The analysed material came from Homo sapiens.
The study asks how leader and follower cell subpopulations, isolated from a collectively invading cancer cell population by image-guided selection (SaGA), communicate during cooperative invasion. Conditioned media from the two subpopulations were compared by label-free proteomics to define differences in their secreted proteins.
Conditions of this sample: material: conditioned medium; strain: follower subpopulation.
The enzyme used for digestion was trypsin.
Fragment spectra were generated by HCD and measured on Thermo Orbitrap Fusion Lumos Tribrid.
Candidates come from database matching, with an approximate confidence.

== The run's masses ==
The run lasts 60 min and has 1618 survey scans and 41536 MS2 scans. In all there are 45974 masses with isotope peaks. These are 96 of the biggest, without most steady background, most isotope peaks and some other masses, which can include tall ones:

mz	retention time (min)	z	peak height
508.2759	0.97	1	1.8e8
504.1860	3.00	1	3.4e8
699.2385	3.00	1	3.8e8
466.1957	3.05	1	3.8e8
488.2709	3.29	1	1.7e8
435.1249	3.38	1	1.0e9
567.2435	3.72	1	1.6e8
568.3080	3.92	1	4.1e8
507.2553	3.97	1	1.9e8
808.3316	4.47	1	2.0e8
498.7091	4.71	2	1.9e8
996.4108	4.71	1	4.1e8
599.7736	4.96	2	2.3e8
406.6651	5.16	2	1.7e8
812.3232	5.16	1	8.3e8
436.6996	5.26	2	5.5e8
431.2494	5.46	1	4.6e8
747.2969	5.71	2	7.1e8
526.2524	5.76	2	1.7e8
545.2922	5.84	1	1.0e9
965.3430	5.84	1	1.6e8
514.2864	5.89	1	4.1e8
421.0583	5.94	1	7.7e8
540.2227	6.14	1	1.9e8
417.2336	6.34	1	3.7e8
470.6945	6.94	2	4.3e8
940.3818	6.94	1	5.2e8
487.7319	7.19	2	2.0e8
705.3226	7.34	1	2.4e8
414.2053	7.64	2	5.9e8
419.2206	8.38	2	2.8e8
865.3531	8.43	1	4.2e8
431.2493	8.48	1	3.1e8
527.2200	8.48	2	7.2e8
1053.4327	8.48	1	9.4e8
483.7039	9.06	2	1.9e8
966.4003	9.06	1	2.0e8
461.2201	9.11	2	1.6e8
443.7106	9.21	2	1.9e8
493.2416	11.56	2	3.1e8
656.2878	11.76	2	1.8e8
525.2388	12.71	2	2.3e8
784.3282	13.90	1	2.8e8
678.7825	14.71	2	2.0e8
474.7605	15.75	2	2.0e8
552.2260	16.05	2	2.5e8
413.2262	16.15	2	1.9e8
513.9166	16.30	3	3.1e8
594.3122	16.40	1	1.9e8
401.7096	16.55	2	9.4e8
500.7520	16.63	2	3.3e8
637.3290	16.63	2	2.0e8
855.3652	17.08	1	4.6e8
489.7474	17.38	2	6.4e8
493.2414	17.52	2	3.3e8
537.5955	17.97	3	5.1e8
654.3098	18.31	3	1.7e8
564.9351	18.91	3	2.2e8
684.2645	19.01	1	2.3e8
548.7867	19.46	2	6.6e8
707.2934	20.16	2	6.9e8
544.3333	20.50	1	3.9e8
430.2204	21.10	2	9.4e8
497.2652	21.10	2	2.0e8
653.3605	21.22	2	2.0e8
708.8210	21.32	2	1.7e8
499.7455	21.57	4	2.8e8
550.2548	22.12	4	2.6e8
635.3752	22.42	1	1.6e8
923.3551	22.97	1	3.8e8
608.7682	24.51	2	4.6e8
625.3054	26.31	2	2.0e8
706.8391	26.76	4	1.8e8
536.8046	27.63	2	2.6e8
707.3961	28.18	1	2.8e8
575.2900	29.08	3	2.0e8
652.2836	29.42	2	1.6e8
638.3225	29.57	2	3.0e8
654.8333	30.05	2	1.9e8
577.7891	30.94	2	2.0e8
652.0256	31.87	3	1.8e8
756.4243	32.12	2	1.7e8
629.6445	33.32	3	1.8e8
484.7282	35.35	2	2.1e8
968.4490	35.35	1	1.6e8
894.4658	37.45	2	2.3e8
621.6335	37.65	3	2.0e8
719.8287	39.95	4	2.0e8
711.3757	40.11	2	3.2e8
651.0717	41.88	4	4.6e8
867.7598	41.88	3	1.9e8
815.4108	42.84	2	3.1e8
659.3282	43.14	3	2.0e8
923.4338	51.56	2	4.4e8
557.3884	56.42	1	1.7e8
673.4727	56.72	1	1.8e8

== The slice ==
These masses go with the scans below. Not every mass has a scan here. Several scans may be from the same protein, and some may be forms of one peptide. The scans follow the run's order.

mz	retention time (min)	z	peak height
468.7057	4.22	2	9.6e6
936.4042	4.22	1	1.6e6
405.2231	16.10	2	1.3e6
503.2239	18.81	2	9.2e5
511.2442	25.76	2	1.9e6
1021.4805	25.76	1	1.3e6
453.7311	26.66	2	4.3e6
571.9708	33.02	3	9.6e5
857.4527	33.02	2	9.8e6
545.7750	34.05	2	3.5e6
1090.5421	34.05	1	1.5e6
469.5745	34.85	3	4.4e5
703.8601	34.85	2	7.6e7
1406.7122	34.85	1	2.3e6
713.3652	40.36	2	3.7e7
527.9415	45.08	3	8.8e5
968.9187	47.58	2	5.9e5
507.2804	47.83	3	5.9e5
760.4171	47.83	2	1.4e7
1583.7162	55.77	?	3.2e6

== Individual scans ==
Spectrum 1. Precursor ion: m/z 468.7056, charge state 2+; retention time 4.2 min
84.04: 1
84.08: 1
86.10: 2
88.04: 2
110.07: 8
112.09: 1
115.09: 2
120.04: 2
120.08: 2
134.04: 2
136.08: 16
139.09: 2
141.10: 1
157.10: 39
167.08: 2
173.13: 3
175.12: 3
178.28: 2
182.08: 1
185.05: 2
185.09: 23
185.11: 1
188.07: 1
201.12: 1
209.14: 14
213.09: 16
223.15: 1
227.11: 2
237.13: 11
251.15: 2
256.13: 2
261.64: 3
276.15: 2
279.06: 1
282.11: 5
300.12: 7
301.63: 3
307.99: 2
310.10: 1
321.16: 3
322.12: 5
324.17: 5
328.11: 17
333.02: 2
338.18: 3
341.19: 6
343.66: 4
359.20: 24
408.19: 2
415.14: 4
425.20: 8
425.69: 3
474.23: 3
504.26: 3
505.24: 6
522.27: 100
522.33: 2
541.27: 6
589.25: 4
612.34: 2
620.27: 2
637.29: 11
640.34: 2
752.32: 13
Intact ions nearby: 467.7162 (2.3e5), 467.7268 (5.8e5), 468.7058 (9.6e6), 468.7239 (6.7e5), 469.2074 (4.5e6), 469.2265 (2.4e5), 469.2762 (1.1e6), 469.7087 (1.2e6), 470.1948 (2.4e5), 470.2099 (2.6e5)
Labelled peaks: 88.04 = immonium D, 112.09 = immonium R-NH3, 136.08 = immonium Y, 157.10 = a2, 167.08 = b2-H2O, 182.08 = y1, 185.09 = b2, 213.09 = internal PD, 261.64 = y4^2, 282.11 = b3-H2O, 300.12 = b3, 321.16 = y2-NH3, 328.11 = internal PDD, 338.18 = y2, 341.19 = internal PSR, 408.19 = y3-NH3, 415.14 = b4, 504.26 = y4-H2O, 505.24 = y4-NH3, 522.27 = y4, 620.27 = y5-NH3, 637.29 = y5, 752.32 = y6
Best hit: SPDDPSRY - almost certain, 99%

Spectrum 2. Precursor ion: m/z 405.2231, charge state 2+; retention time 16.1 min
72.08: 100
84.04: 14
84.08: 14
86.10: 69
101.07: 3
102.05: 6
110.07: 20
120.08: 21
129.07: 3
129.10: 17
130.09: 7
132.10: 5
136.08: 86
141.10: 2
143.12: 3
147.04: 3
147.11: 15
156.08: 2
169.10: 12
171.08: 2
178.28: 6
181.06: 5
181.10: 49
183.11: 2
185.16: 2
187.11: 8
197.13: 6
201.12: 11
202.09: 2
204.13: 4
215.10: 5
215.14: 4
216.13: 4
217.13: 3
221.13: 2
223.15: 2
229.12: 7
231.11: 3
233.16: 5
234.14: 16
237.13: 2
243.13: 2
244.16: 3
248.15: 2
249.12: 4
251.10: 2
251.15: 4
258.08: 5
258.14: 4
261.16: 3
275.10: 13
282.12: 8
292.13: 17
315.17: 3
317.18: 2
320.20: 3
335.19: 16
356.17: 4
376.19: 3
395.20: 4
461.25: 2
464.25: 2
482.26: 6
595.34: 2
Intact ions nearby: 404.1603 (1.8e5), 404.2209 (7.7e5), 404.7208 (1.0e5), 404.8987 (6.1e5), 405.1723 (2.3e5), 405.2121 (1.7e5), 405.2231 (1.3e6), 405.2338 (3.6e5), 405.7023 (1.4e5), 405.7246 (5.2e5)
Labelled peaks: 72.08 = immonium V, 84.08 = immonium K-NH3, 86.10 = immonium L/I, 120.08 = immonium F, 129.10 = y1-H2O, 130.09 = y1-NH3, 147.11 = y1, 187.11 = a2, 201.12 = internal DL-CO, 215.10 = b2, 216.13 = y2-H2O, 221.13 = internal FT-CO, 229.12 = internal DL, 231.11 = internal FT-H2O, 233.16 = internal LF-CO, 234.14 = y2, 249.12 = internal FT, 261.16 = internal LF, 317.18 = y3-H2O, 335.19 = y3, 376.19 = internal DLF, 464.25 = y4-H2O, 482.26 = y4, 595.34 = y5
Best hit: VDLFTSK - more likely than not, 80%

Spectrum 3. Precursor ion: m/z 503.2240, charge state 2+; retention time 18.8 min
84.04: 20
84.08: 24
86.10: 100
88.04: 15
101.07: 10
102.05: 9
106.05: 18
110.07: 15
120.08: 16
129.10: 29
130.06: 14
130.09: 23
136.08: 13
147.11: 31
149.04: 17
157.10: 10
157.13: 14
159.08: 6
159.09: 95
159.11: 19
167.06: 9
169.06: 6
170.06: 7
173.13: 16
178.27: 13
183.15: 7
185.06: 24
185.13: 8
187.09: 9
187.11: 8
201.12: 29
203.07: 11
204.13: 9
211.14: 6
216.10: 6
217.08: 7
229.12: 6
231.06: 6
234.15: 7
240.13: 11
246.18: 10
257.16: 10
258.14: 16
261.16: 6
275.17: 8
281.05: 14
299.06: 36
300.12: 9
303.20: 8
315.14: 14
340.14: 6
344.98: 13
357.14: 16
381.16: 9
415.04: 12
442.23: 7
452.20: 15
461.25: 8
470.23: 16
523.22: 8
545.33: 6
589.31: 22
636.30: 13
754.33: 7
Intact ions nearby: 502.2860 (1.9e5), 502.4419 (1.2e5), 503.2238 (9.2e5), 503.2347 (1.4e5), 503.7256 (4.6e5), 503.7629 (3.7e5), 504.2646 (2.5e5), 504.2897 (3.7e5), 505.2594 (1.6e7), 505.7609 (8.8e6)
Labelled peaks: 84.04 = immonium Q-NH3, 84.08 = immonium K-NH3, 88.04 = a1, 101.07 = immonium Q, 129.10 = y1-H2O, 130.09 = y1-NH3, 147.11 = y1, 159.09 = immonium W, 203.07 = a2, 231.06 = b2, 257.16 = y2-H2O, 258.14 = y2-NH3, 275.17 = y2, 315.14 = internal WGA, 461.25 = y3, 589.31 = y5
Best hit: DDWGAWQK - more likely than not, 80%

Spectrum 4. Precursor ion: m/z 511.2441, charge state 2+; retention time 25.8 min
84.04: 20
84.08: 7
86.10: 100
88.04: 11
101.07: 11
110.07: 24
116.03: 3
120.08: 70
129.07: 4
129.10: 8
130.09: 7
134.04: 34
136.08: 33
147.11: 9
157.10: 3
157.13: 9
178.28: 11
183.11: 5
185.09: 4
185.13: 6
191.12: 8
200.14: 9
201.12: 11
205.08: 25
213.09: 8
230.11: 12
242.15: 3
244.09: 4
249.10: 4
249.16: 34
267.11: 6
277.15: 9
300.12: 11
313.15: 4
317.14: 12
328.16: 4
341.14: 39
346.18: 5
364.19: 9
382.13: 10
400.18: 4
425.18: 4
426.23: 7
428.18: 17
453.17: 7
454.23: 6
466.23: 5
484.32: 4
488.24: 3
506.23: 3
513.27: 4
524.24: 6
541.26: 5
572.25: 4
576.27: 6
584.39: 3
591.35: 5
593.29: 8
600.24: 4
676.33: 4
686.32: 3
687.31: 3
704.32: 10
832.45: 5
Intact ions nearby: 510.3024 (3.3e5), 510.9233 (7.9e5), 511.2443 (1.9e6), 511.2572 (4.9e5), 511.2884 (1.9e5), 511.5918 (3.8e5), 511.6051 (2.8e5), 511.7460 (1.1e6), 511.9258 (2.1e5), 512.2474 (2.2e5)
Labelled peaks: 84.04 = immonium Q-NH3, 86.10 = immonium L/I, 88.04 = immonium D, 101.07 = immonium Q, 116.03 = y1-H2O, 134.04 = y1, 136.08 = immonium Y, 205.08 = y2, 249.16 = a2, 277.15 = b2, 300.12 = internal SPD, 341.14 = internal PDQ, 346.18 = b3-H2O, 364.19 = b3, 428.18 = internal SPDQ, 454.23 = internal PDQL, 576.27 = b5, 676.33 = a6, 686.32 = b6-H2O, 704.32 = b6
Best hit: YISPDQLAD - almost certain, 99%

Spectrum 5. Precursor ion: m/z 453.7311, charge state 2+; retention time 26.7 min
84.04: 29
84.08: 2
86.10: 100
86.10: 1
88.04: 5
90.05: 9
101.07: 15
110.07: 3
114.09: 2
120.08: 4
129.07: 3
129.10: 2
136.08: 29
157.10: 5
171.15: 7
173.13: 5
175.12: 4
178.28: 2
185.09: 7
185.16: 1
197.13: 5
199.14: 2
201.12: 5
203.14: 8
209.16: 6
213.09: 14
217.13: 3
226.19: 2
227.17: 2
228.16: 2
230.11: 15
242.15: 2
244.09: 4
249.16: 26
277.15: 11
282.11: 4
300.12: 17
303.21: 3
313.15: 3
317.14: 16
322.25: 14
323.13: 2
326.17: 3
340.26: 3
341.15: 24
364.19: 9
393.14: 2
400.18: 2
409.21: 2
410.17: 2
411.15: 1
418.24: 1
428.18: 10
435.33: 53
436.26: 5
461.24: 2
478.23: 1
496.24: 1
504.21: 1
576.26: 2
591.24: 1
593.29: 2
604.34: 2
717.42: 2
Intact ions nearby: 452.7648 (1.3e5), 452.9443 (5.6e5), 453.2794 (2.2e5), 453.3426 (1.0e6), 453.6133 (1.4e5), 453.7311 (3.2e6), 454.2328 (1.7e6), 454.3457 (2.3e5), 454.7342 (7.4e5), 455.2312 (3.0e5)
Against scan 4, this peptide measures about 115.03 Da lighter. Shared peaks include that scan's b2, b3 and b5. Shifted by that mass: that scan's y2 to 90.05 (y1 here).
Labelled peaks: 84.04 = immonium Q-NH3, 86.10 = immonium L/I, 88.04 = immonium D, 90.05 = y1, 101.07 = immonium Q, 136.08 = immonium Y, 203.14 = y2, 249.16 = a2, 277.15 = b2, 282.11 = internal SPD-H2O, 300.12 = internal SPD, 341.15 = internal PDQ, 364.19 = b3, 428.18 = internal SPDQ, 461.24 = b4, 576.26 = b5
Best hit: YISPDQLA - more likely than not, 70%

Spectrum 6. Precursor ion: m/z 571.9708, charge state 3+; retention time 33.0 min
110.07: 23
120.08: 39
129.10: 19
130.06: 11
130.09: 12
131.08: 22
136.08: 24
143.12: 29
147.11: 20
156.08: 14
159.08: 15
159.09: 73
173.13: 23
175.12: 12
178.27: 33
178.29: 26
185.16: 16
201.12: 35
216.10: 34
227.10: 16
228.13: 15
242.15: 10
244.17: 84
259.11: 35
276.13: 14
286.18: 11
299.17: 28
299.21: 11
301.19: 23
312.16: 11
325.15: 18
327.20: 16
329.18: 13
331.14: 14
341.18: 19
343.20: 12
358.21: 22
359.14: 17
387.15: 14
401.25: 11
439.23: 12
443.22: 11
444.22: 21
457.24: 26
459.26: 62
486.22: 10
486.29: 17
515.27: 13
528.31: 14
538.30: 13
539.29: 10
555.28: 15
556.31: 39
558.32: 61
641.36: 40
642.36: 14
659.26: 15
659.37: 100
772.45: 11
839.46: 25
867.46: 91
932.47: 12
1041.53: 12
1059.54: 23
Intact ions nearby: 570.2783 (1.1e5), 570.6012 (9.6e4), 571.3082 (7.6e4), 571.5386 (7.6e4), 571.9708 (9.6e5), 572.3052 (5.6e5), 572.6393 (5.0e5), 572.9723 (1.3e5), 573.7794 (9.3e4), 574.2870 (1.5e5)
Labelled peaks: 129.10 = y1-H2O, 130.09 = y1-NH3, 131.08 = a2, 147.11 = y1, 159.08 = b2, 173.13 = internal TV-CO, 201.12 = internal TV, 216.10 = b3, 228.13 = internal QV, 242.15 = internal IQ, 244.17 = y2, 299.17 = internal GIQ, 301.19 = a4, 327.20 = internal QVV, 329.18 = b4, 341.18 = y3-NH3, 358.21 = y3, 387.15 = internal VGDD, 439.23 = b5-H2O, 457.24 = b5, 459.26 = y4, 528.31 = a6, 538.30 = b6-H2O, 556.31 = b6, 558.32 = y5, 641.36 = y6-H2O, 659.37 = y6, 772.45 = y7, 1059.54 = y10
Best hit: SAGIQVVGDDLTVTNPK - almost certain, 99%

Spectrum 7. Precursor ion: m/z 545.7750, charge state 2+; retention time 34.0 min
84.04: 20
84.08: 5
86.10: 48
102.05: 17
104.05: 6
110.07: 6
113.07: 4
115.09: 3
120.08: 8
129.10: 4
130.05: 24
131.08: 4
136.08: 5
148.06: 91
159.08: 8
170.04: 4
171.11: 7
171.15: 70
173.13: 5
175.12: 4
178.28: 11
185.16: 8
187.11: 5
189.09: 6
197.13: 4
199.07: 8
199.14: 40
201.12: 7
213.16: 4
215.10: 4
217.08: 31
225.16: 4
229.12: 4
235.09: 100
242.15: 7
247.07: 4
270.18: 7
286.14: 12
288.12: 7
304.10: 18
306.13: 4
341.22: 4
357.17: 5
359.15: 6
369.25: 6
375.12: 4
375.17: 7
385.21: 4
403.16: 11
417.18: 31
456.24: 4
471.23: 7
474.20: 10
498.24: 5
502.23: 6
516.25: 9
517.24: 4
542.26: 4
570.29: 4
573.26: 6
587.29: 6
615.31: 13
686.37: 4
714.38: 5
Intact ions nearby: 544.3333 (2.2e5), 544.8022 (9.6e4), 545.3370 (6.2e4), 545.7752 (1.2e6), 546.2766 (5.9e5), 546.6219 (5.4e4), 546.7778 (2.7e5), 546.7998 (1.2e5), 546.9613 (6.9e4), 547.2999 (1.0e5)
Labelled peaks: 84.04 = immonium E-H2O, 86.10 = immonium L/I, 102.05 = immonium E, 104.05 = immonium M, 130.05 = y1-H2O, 131.08 = internal AS-CO, 148.06 = y1, 159.08 = internal AS, 171.11 = internal IG, 171.15 = a2, 185.16 = internal VI-CO, 187.11 = internal DV-CO, 199.14 = b2, 213.16 = internal VI, 215.10 = internal DV, 217.08 = y2-H2O, 235.09 = y2, 242.15 = internal VAA, 247.07 = internal MD, 270.18 = internal VIG, 286.14 = internal DVA, 288.12 = y3-H2O, 304.10 = internal GMD, 306.13 = y3, 357.17 = internal DVAA, 359.15 = y4-H2O, 369.25 = b4, 403.16 = internal GMDV, 417.18 = internal IGMD, 615.31 = b6, 714.38 = b7
Best hit: VVIGMDVAASE - almost certain, 99%

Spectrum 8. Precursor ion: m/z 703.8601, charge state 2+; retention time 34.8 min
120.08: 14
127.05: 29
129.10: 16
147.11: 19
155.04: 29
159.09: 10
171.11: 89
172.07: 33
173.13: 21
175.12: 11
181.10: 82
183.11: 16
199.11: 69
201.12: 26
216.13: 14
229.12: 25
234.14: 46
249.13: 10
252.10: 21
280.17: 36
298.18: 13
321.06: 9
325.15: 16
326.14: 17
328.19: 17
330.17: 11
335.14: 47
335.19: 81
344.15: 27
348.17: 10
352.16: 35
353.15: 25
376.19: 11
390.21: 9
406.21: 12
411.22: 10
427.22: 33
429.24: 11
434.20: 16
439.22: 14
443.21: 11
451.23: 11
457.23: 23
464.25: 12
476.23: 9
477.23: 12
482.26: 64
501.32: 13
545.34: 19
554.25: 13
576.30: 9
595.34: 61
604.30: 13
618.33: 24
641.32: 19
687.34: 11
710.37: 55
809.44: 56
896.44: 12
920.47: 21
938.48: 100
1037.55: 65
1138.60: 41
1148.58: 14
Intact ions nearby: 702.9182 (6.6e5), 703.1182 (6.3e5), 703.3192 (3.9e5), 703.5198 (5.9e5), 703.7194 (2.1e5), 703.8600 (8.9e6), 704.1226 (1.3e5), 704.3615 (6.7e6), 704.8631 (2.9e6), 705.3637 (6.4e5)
Labelled peaks: 120.08 = immonium F, 129.10 = y1-H2O, 147.11 = y1, 155.04 = b2-NH3, 171.11 = internal PT-CO, 172.07 = b2, 173.13 = internal TV-CO, 181.10 = internal PT-H2O, 183.11 = internal TV-H2O, 199.11 = internal PT, 201.12 = internal TV, 216.13 = y2-H2O, 229.12 = internal VE, 234.14 = y2, 252.10 = b3-NH3, 280.17 = internal PTV-H2O, 298.18 = internal PTV, 326.14 = internal EVD-H2O, 328.19 = internal VEV, 330.17 = internal TVE, 335.19 = y3, 344.15 = internal EVD, 352.16 = b4-H2O, 353.15 = b4-NH3, 376.19 = internal DLF, 427.22 = internal PTVE, 429.24 = internal TVEV, 443.21 = internal VEVD, 451.23 = b5-H2O, 457.23 = internal EVDL, 464.25 = y4-H2O, 477.23 = internal DLFT, 482.26 = y4, 595.34 = y5, 618.33 = y11^2, 641.32 = internal PTVEVD, 710.37 = y6, 809.44 = y7, 920.47 = y8-H2O, 938.48 = y8, 1037.55 = y9, 1138.60 = y10
Best hit: GNPTVEVDLFTSK - almost certain, 99%

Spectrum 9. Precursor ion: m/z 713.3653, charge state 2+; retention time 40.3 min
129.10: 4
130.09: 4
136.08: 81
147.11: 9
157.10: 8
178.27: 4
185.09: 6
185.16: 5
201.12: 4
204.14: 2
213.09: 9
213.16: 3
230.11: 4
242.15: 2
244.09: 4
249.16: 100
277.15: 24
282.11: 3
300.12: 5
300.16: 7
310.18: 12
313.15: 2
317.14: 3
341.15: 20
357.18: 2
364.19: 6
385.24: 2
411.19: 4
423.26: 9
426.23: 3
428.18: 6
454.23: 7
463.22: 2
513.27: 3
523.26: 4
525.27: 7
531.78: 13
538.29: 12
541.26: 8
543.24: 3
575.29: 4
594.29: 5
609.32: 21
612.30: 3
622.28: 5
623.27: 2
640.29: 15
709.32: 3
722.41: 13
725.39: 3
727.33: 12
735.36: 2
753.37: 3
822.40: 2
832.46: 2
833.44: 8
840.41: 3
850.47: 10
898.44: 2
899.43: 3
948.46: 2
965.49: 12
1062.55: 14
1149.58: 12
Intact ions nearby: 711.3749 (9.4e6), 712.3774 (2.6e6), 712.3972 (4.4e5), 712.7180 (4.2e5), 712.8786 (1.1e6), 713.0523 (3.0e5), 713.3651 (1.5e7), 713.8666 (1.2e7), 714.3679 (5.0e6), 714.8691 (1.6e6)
Compared with scan 4, this peptide measures about 404.24 Da heavier. Recurring here: that scan's b2 and b3. Shifted by that mass: that scan's y1 to 538.29 (y4 here), y2 to 609.32 (y5 here).
Labelled peaks: 129.10 = y1-H2O, 130.09 = y1-NH3, 136.08 = immonium Y, 147.11 = y1, 157.10 = internal SP-CO, 185.09 = internal SP, 201.12 = internal IS, 213.09 = internal PD, 242.15 = internal QL, 244.09 = internal DQ, 249.16 = a2, 277.15 = b2, 282.11 = internal SPD-H2O, 300.12 = internal SPD, 300.16 = internal LAD, 310.18 = y2, 341.15 = internal PDQ, 357.18 = internal DQL, 364.19 = b3, 423.26 = y3, 428.18 = internal SPDQ, 454.23 = internal PDQL, 463.22 = internal ADLY, 523.26 = y9-NH3^2, 525.27 = internal PDQLA, 531.78 = y9^2, 538.29 = y4, 575.29 = y10^2, 609.32 = y5, 640.29 = internal PDQLAD, 722.41 = y6, 832.46 = y7-H2O, 833.44 = y7-NH3, 850.47 = y7, 948.46 = y8-NH3, 965.49 = y8, 1062.55 = y9, 1149.58 = y10
Best hit: YISPDQLADLYK - almost certain, 99%

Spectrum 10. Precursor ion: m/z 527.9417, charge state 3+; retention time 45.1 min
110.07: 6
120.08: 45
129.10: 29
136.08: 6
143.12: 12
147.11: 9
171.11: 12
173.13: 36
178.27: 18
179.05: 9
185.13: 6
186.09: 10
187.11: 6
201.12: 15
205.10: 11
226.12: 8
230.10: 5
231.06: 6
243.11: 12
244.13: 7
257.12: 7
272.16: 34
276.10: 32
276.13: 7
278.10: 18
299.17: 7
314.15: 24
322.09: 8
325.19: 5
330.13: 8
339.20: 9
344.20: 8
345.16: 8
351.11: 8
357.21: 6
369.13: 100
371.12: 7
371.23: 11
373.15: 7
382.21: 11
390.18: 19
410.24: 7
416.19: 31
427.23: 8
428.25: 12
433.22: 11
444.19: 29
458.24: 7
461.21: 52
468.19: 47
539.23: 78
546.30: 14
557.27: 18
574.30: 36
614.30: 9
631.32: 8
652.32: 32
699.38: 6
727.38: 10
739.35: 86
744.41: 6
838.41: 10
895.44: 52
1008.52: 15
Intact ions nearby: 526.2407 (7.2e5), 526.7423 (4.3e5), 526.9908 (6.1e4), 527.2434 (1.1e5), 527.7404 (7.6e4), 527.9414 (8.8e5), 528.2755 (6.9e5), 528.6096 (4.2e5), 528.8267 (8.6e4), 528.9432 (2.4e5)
Labelled peaks: 120.08 = immonium F, 129.10 = y1-H2O, 143.12 = internal LG-CO, 147.11 = y1, 171.11 = internal LG, 173.13 = internal SL-CO, 185.13 = internal AI, 186.09 = internal AN, 187.11 = internal VS, 201.12 = internal SL, 205.10 = b2, 226.12 = internal GVS-H2O, 243.11 = internal GAN, 244.13 = internal GVS, 257.12 = internal ANA, 272.16 = internal SLA, 276.13 = b3, 299.17 = internal NAI, 314.15 = internal GANA, 322.09 = internal VC(+119.00), 351.11 = y2-H2O, 369.13 = y2, 371.23 = internal VSLA, 373.15 = b4-NH3, 390.18 = b4, 433.22 = a5, 444.19 = b5-NH3, 461.21 = b5, 468.19 = y3, 539.23 = y4, 546.30 = a6, 557.27 = b6-NH3, 574.30 = b6, 652.32 = y5, 727.38 = b8-NH3, 739.35 = y6, 744.41 = b8, 838.41 = y7, 895.44 = y8, 1008.52 = y9
Best hit: FGANAILGVSLAVC(+119.00)K - highly likely, 90%

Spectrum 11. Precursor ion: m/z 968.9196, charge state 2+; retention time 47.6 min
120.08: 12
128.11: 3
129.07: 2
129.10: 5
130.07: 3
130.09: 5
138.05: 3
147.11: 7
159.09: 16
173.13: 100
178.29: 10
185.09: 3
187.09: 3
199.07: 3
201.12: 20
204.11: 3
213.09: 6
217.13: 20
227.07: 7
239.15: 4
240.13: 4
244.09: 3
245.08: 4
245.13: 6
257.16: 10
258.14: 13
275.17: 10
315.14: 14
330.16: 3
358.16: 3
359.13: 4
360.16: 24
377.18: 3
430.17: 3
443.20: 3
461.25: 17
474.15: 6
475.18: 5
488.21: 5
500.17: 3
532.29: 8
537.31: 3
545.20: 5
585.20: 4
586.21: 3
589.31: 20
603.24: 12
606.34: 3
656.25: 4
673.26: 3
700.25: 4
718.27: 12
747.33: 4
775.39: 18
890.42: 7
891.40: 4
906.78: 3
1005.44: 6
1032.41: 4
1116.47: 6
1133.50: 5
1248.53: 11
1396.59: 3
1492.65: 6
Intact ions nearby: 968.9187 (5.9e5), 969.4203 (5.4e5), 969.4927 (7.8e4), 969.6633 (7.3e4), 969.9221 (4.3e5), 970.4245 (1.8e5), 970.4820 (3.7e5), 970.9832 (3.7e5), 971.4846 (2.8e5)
Labelled peaks: 120.08 = immonium F, 129.07 = internal GA, 129.10 = y1-H2O, 130.09 = y1-NH3, 147.11 = y1, 159.09 = immonium W, 173.13 = a2, 185.09 = internal DP-CO, 201.12 = b2, 213.09 = internal DP, 217.13 = internal PF-CO, 227.07 = internal ED-H2O, 244.09 = internal DQ, 245.08 = internal ED, 245.13 = internal PF, 257.16 = y2-H2O, 258.14 = y2-NH3, 275.17 = y2, 315.14 = internal WQ, 330.16 = b3, 358.16 = internal IED, 360.16 = internal DPF, 430.17 = internal DWGA, 461.25 = y3, 475.18 = internal DPFD, 488.21 = internal PFDQ, 532.29 = y4, 545.20 = internal QDDW, 589.31 = y5, 603.24 = internal PFDQD, 718.27 = internal PFDQDD, 775.39 = y6, 890.42 = y7, 1005.44 = y8, 1116.47 = y9-NH3, 1133.50 = y9, 1248.53 = y10, 1492.65 = y12
Best hit: SIEDPFDQDDWGAWQK - almost certain, 99%

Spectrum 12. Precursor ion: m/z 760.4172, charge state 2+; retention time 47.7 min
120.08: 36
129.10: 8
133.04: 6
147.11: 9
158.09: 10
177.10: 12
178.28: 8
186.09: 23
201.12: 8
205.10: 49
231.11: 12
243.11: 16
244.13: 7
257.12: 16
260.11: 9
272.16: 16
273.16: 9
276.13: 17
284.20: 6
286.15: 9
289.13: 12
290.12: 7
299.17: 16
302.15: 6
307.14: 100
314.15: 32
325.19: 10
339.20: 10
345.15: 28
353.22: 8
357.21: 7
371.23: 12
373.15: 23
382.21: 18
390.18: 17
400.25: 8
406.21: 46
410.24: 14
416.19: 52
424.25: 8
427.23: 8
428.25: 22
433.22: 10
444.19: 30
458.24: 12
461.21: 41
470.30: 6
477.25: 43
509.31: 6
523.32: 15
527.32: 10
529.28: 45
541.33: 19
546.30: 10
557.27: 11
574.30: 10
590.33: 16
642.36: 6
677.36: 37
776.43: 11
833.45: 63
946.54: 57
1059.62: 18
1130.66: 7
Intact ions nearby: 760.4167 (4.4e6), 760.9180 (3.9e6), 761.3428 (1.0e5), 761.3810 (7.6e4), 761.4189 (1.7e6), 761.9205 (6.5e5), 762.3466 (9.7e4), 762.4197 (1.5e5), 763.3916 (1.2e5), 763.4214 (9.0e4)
Against scan 10, the neutral mass is about 61.98 Da lighter. Recurring here: scan 10's b2, b3, b4, b5, b6 and y1. Moved by the same mass: scan 10's y2 to 307.14, y3 to 406.21, y4 to 477.25, y5 to 590.33, y6 to 677.36.
Labelled peaks: 120.08 = immonium F, 129.10 = y1-H2O, 133.04 = immonium C(cam), 147.11 = y1, 158.09 = internal AN-CO, 177.10 = a2, 186.09 = internal AN, 201.12 = internal SL, 205.10 = b2, 243.11 = internal GAN, 244.13 = internal GVS, 257.12 = internal ANA, 260.11 = internal VC(+57.02), 272.16 = internal SLA, 276.13 = b3, 284.20 = internal ILG, 289.13 = y2-H2O, 290.12 = y2-NH3, 299.17 = internal NAI, 307.14 = y2, 314.15 = internal GANA, 357.21 = internal LGVS, 371.23 = internal VSLA, 373.15 = b4-NH3, 390.18 = b4, 406.21 = y3, 433.22 = a5, 444.19 = b5-NH3, 461.21 = b5, 477.25 = y4, 546.30 = a6, 557.27 = b6-NH3, 574.30 = b6, 590.33 = y5, 677.36 = y6, 776.43 = y7, 833.45 = y8, 946.54 = y9, 1059.62 = y10, 1130.66 = y11
Best hit: FGANAILGVSLAVC(+57.02)K - almost certain, 99%

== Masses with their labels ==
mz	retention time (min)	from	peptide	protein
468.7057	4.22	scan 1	SPDDPSRY	ENO1
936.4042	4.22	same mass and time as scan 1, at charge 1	SPDDPSRY	ENO1
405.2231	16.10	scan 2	VDLFTSK (uncertain)	ENO1, if the peptide is right
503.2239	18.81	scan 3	DDWGAWQK (uncertain)	ENO1, if the peptide is right
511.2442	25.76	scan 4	YISPDQLAD	ENO1
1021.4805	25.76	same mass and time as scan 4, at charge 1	YISPDQLAD	ENO1
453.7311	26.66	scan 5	YISPDQLA (uncertain)	ENO1, if the peptide is right
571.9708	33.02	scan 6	SAGIQVVGDDLTVTNPK	ENO1
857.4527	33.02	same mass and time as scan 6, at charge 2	SAGIQVVGDDLTVTNPK	ENO1
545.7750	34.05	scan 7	VVIGMDVAASE	ENO1 (or a close relative)
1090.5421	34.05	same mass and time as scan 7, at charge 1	VVIGMDVAASE	ENO1 (or a close relative)
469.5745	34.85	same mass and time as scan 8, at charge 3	GNPTVEVDLFTSK	ENO1
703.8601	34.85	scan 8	GNPTVEVDLFTSK	ENO1
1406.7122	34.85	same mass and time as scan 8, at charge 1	GNPTVEVDLFTSK	ENO1
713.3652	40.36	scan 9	YISPDQLADLYK	ENO1
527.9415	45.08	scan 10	FGANAILGVSLAVC(+119.00)K	ENO1 (or a close relative)
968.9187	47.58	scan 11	SIEDPFDQDDWGAWQK	ENO1
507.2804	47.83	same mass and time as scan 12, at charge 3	FGANAILGVSLAVC(+57.02)K	ENO1 (or a close relative)
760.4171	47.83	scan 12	FGANAILGVSLAVC(+57.02)K	ENO1 (or a close relative)
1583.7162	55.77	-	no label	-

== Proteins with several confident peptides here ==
- Scans 1, 4, 6, 7, 8, 9, 10, 11 and 12: 8 peptides of Alpha-enolase (ENO1, P06733). These scans cover residues 16-28, 106-120, 240-250, 263-281, 291-306 and 310-326 of its 434 residues. 2 of the peptides could also come from a close relative. Scans 2, 3 and 5 may belong here too.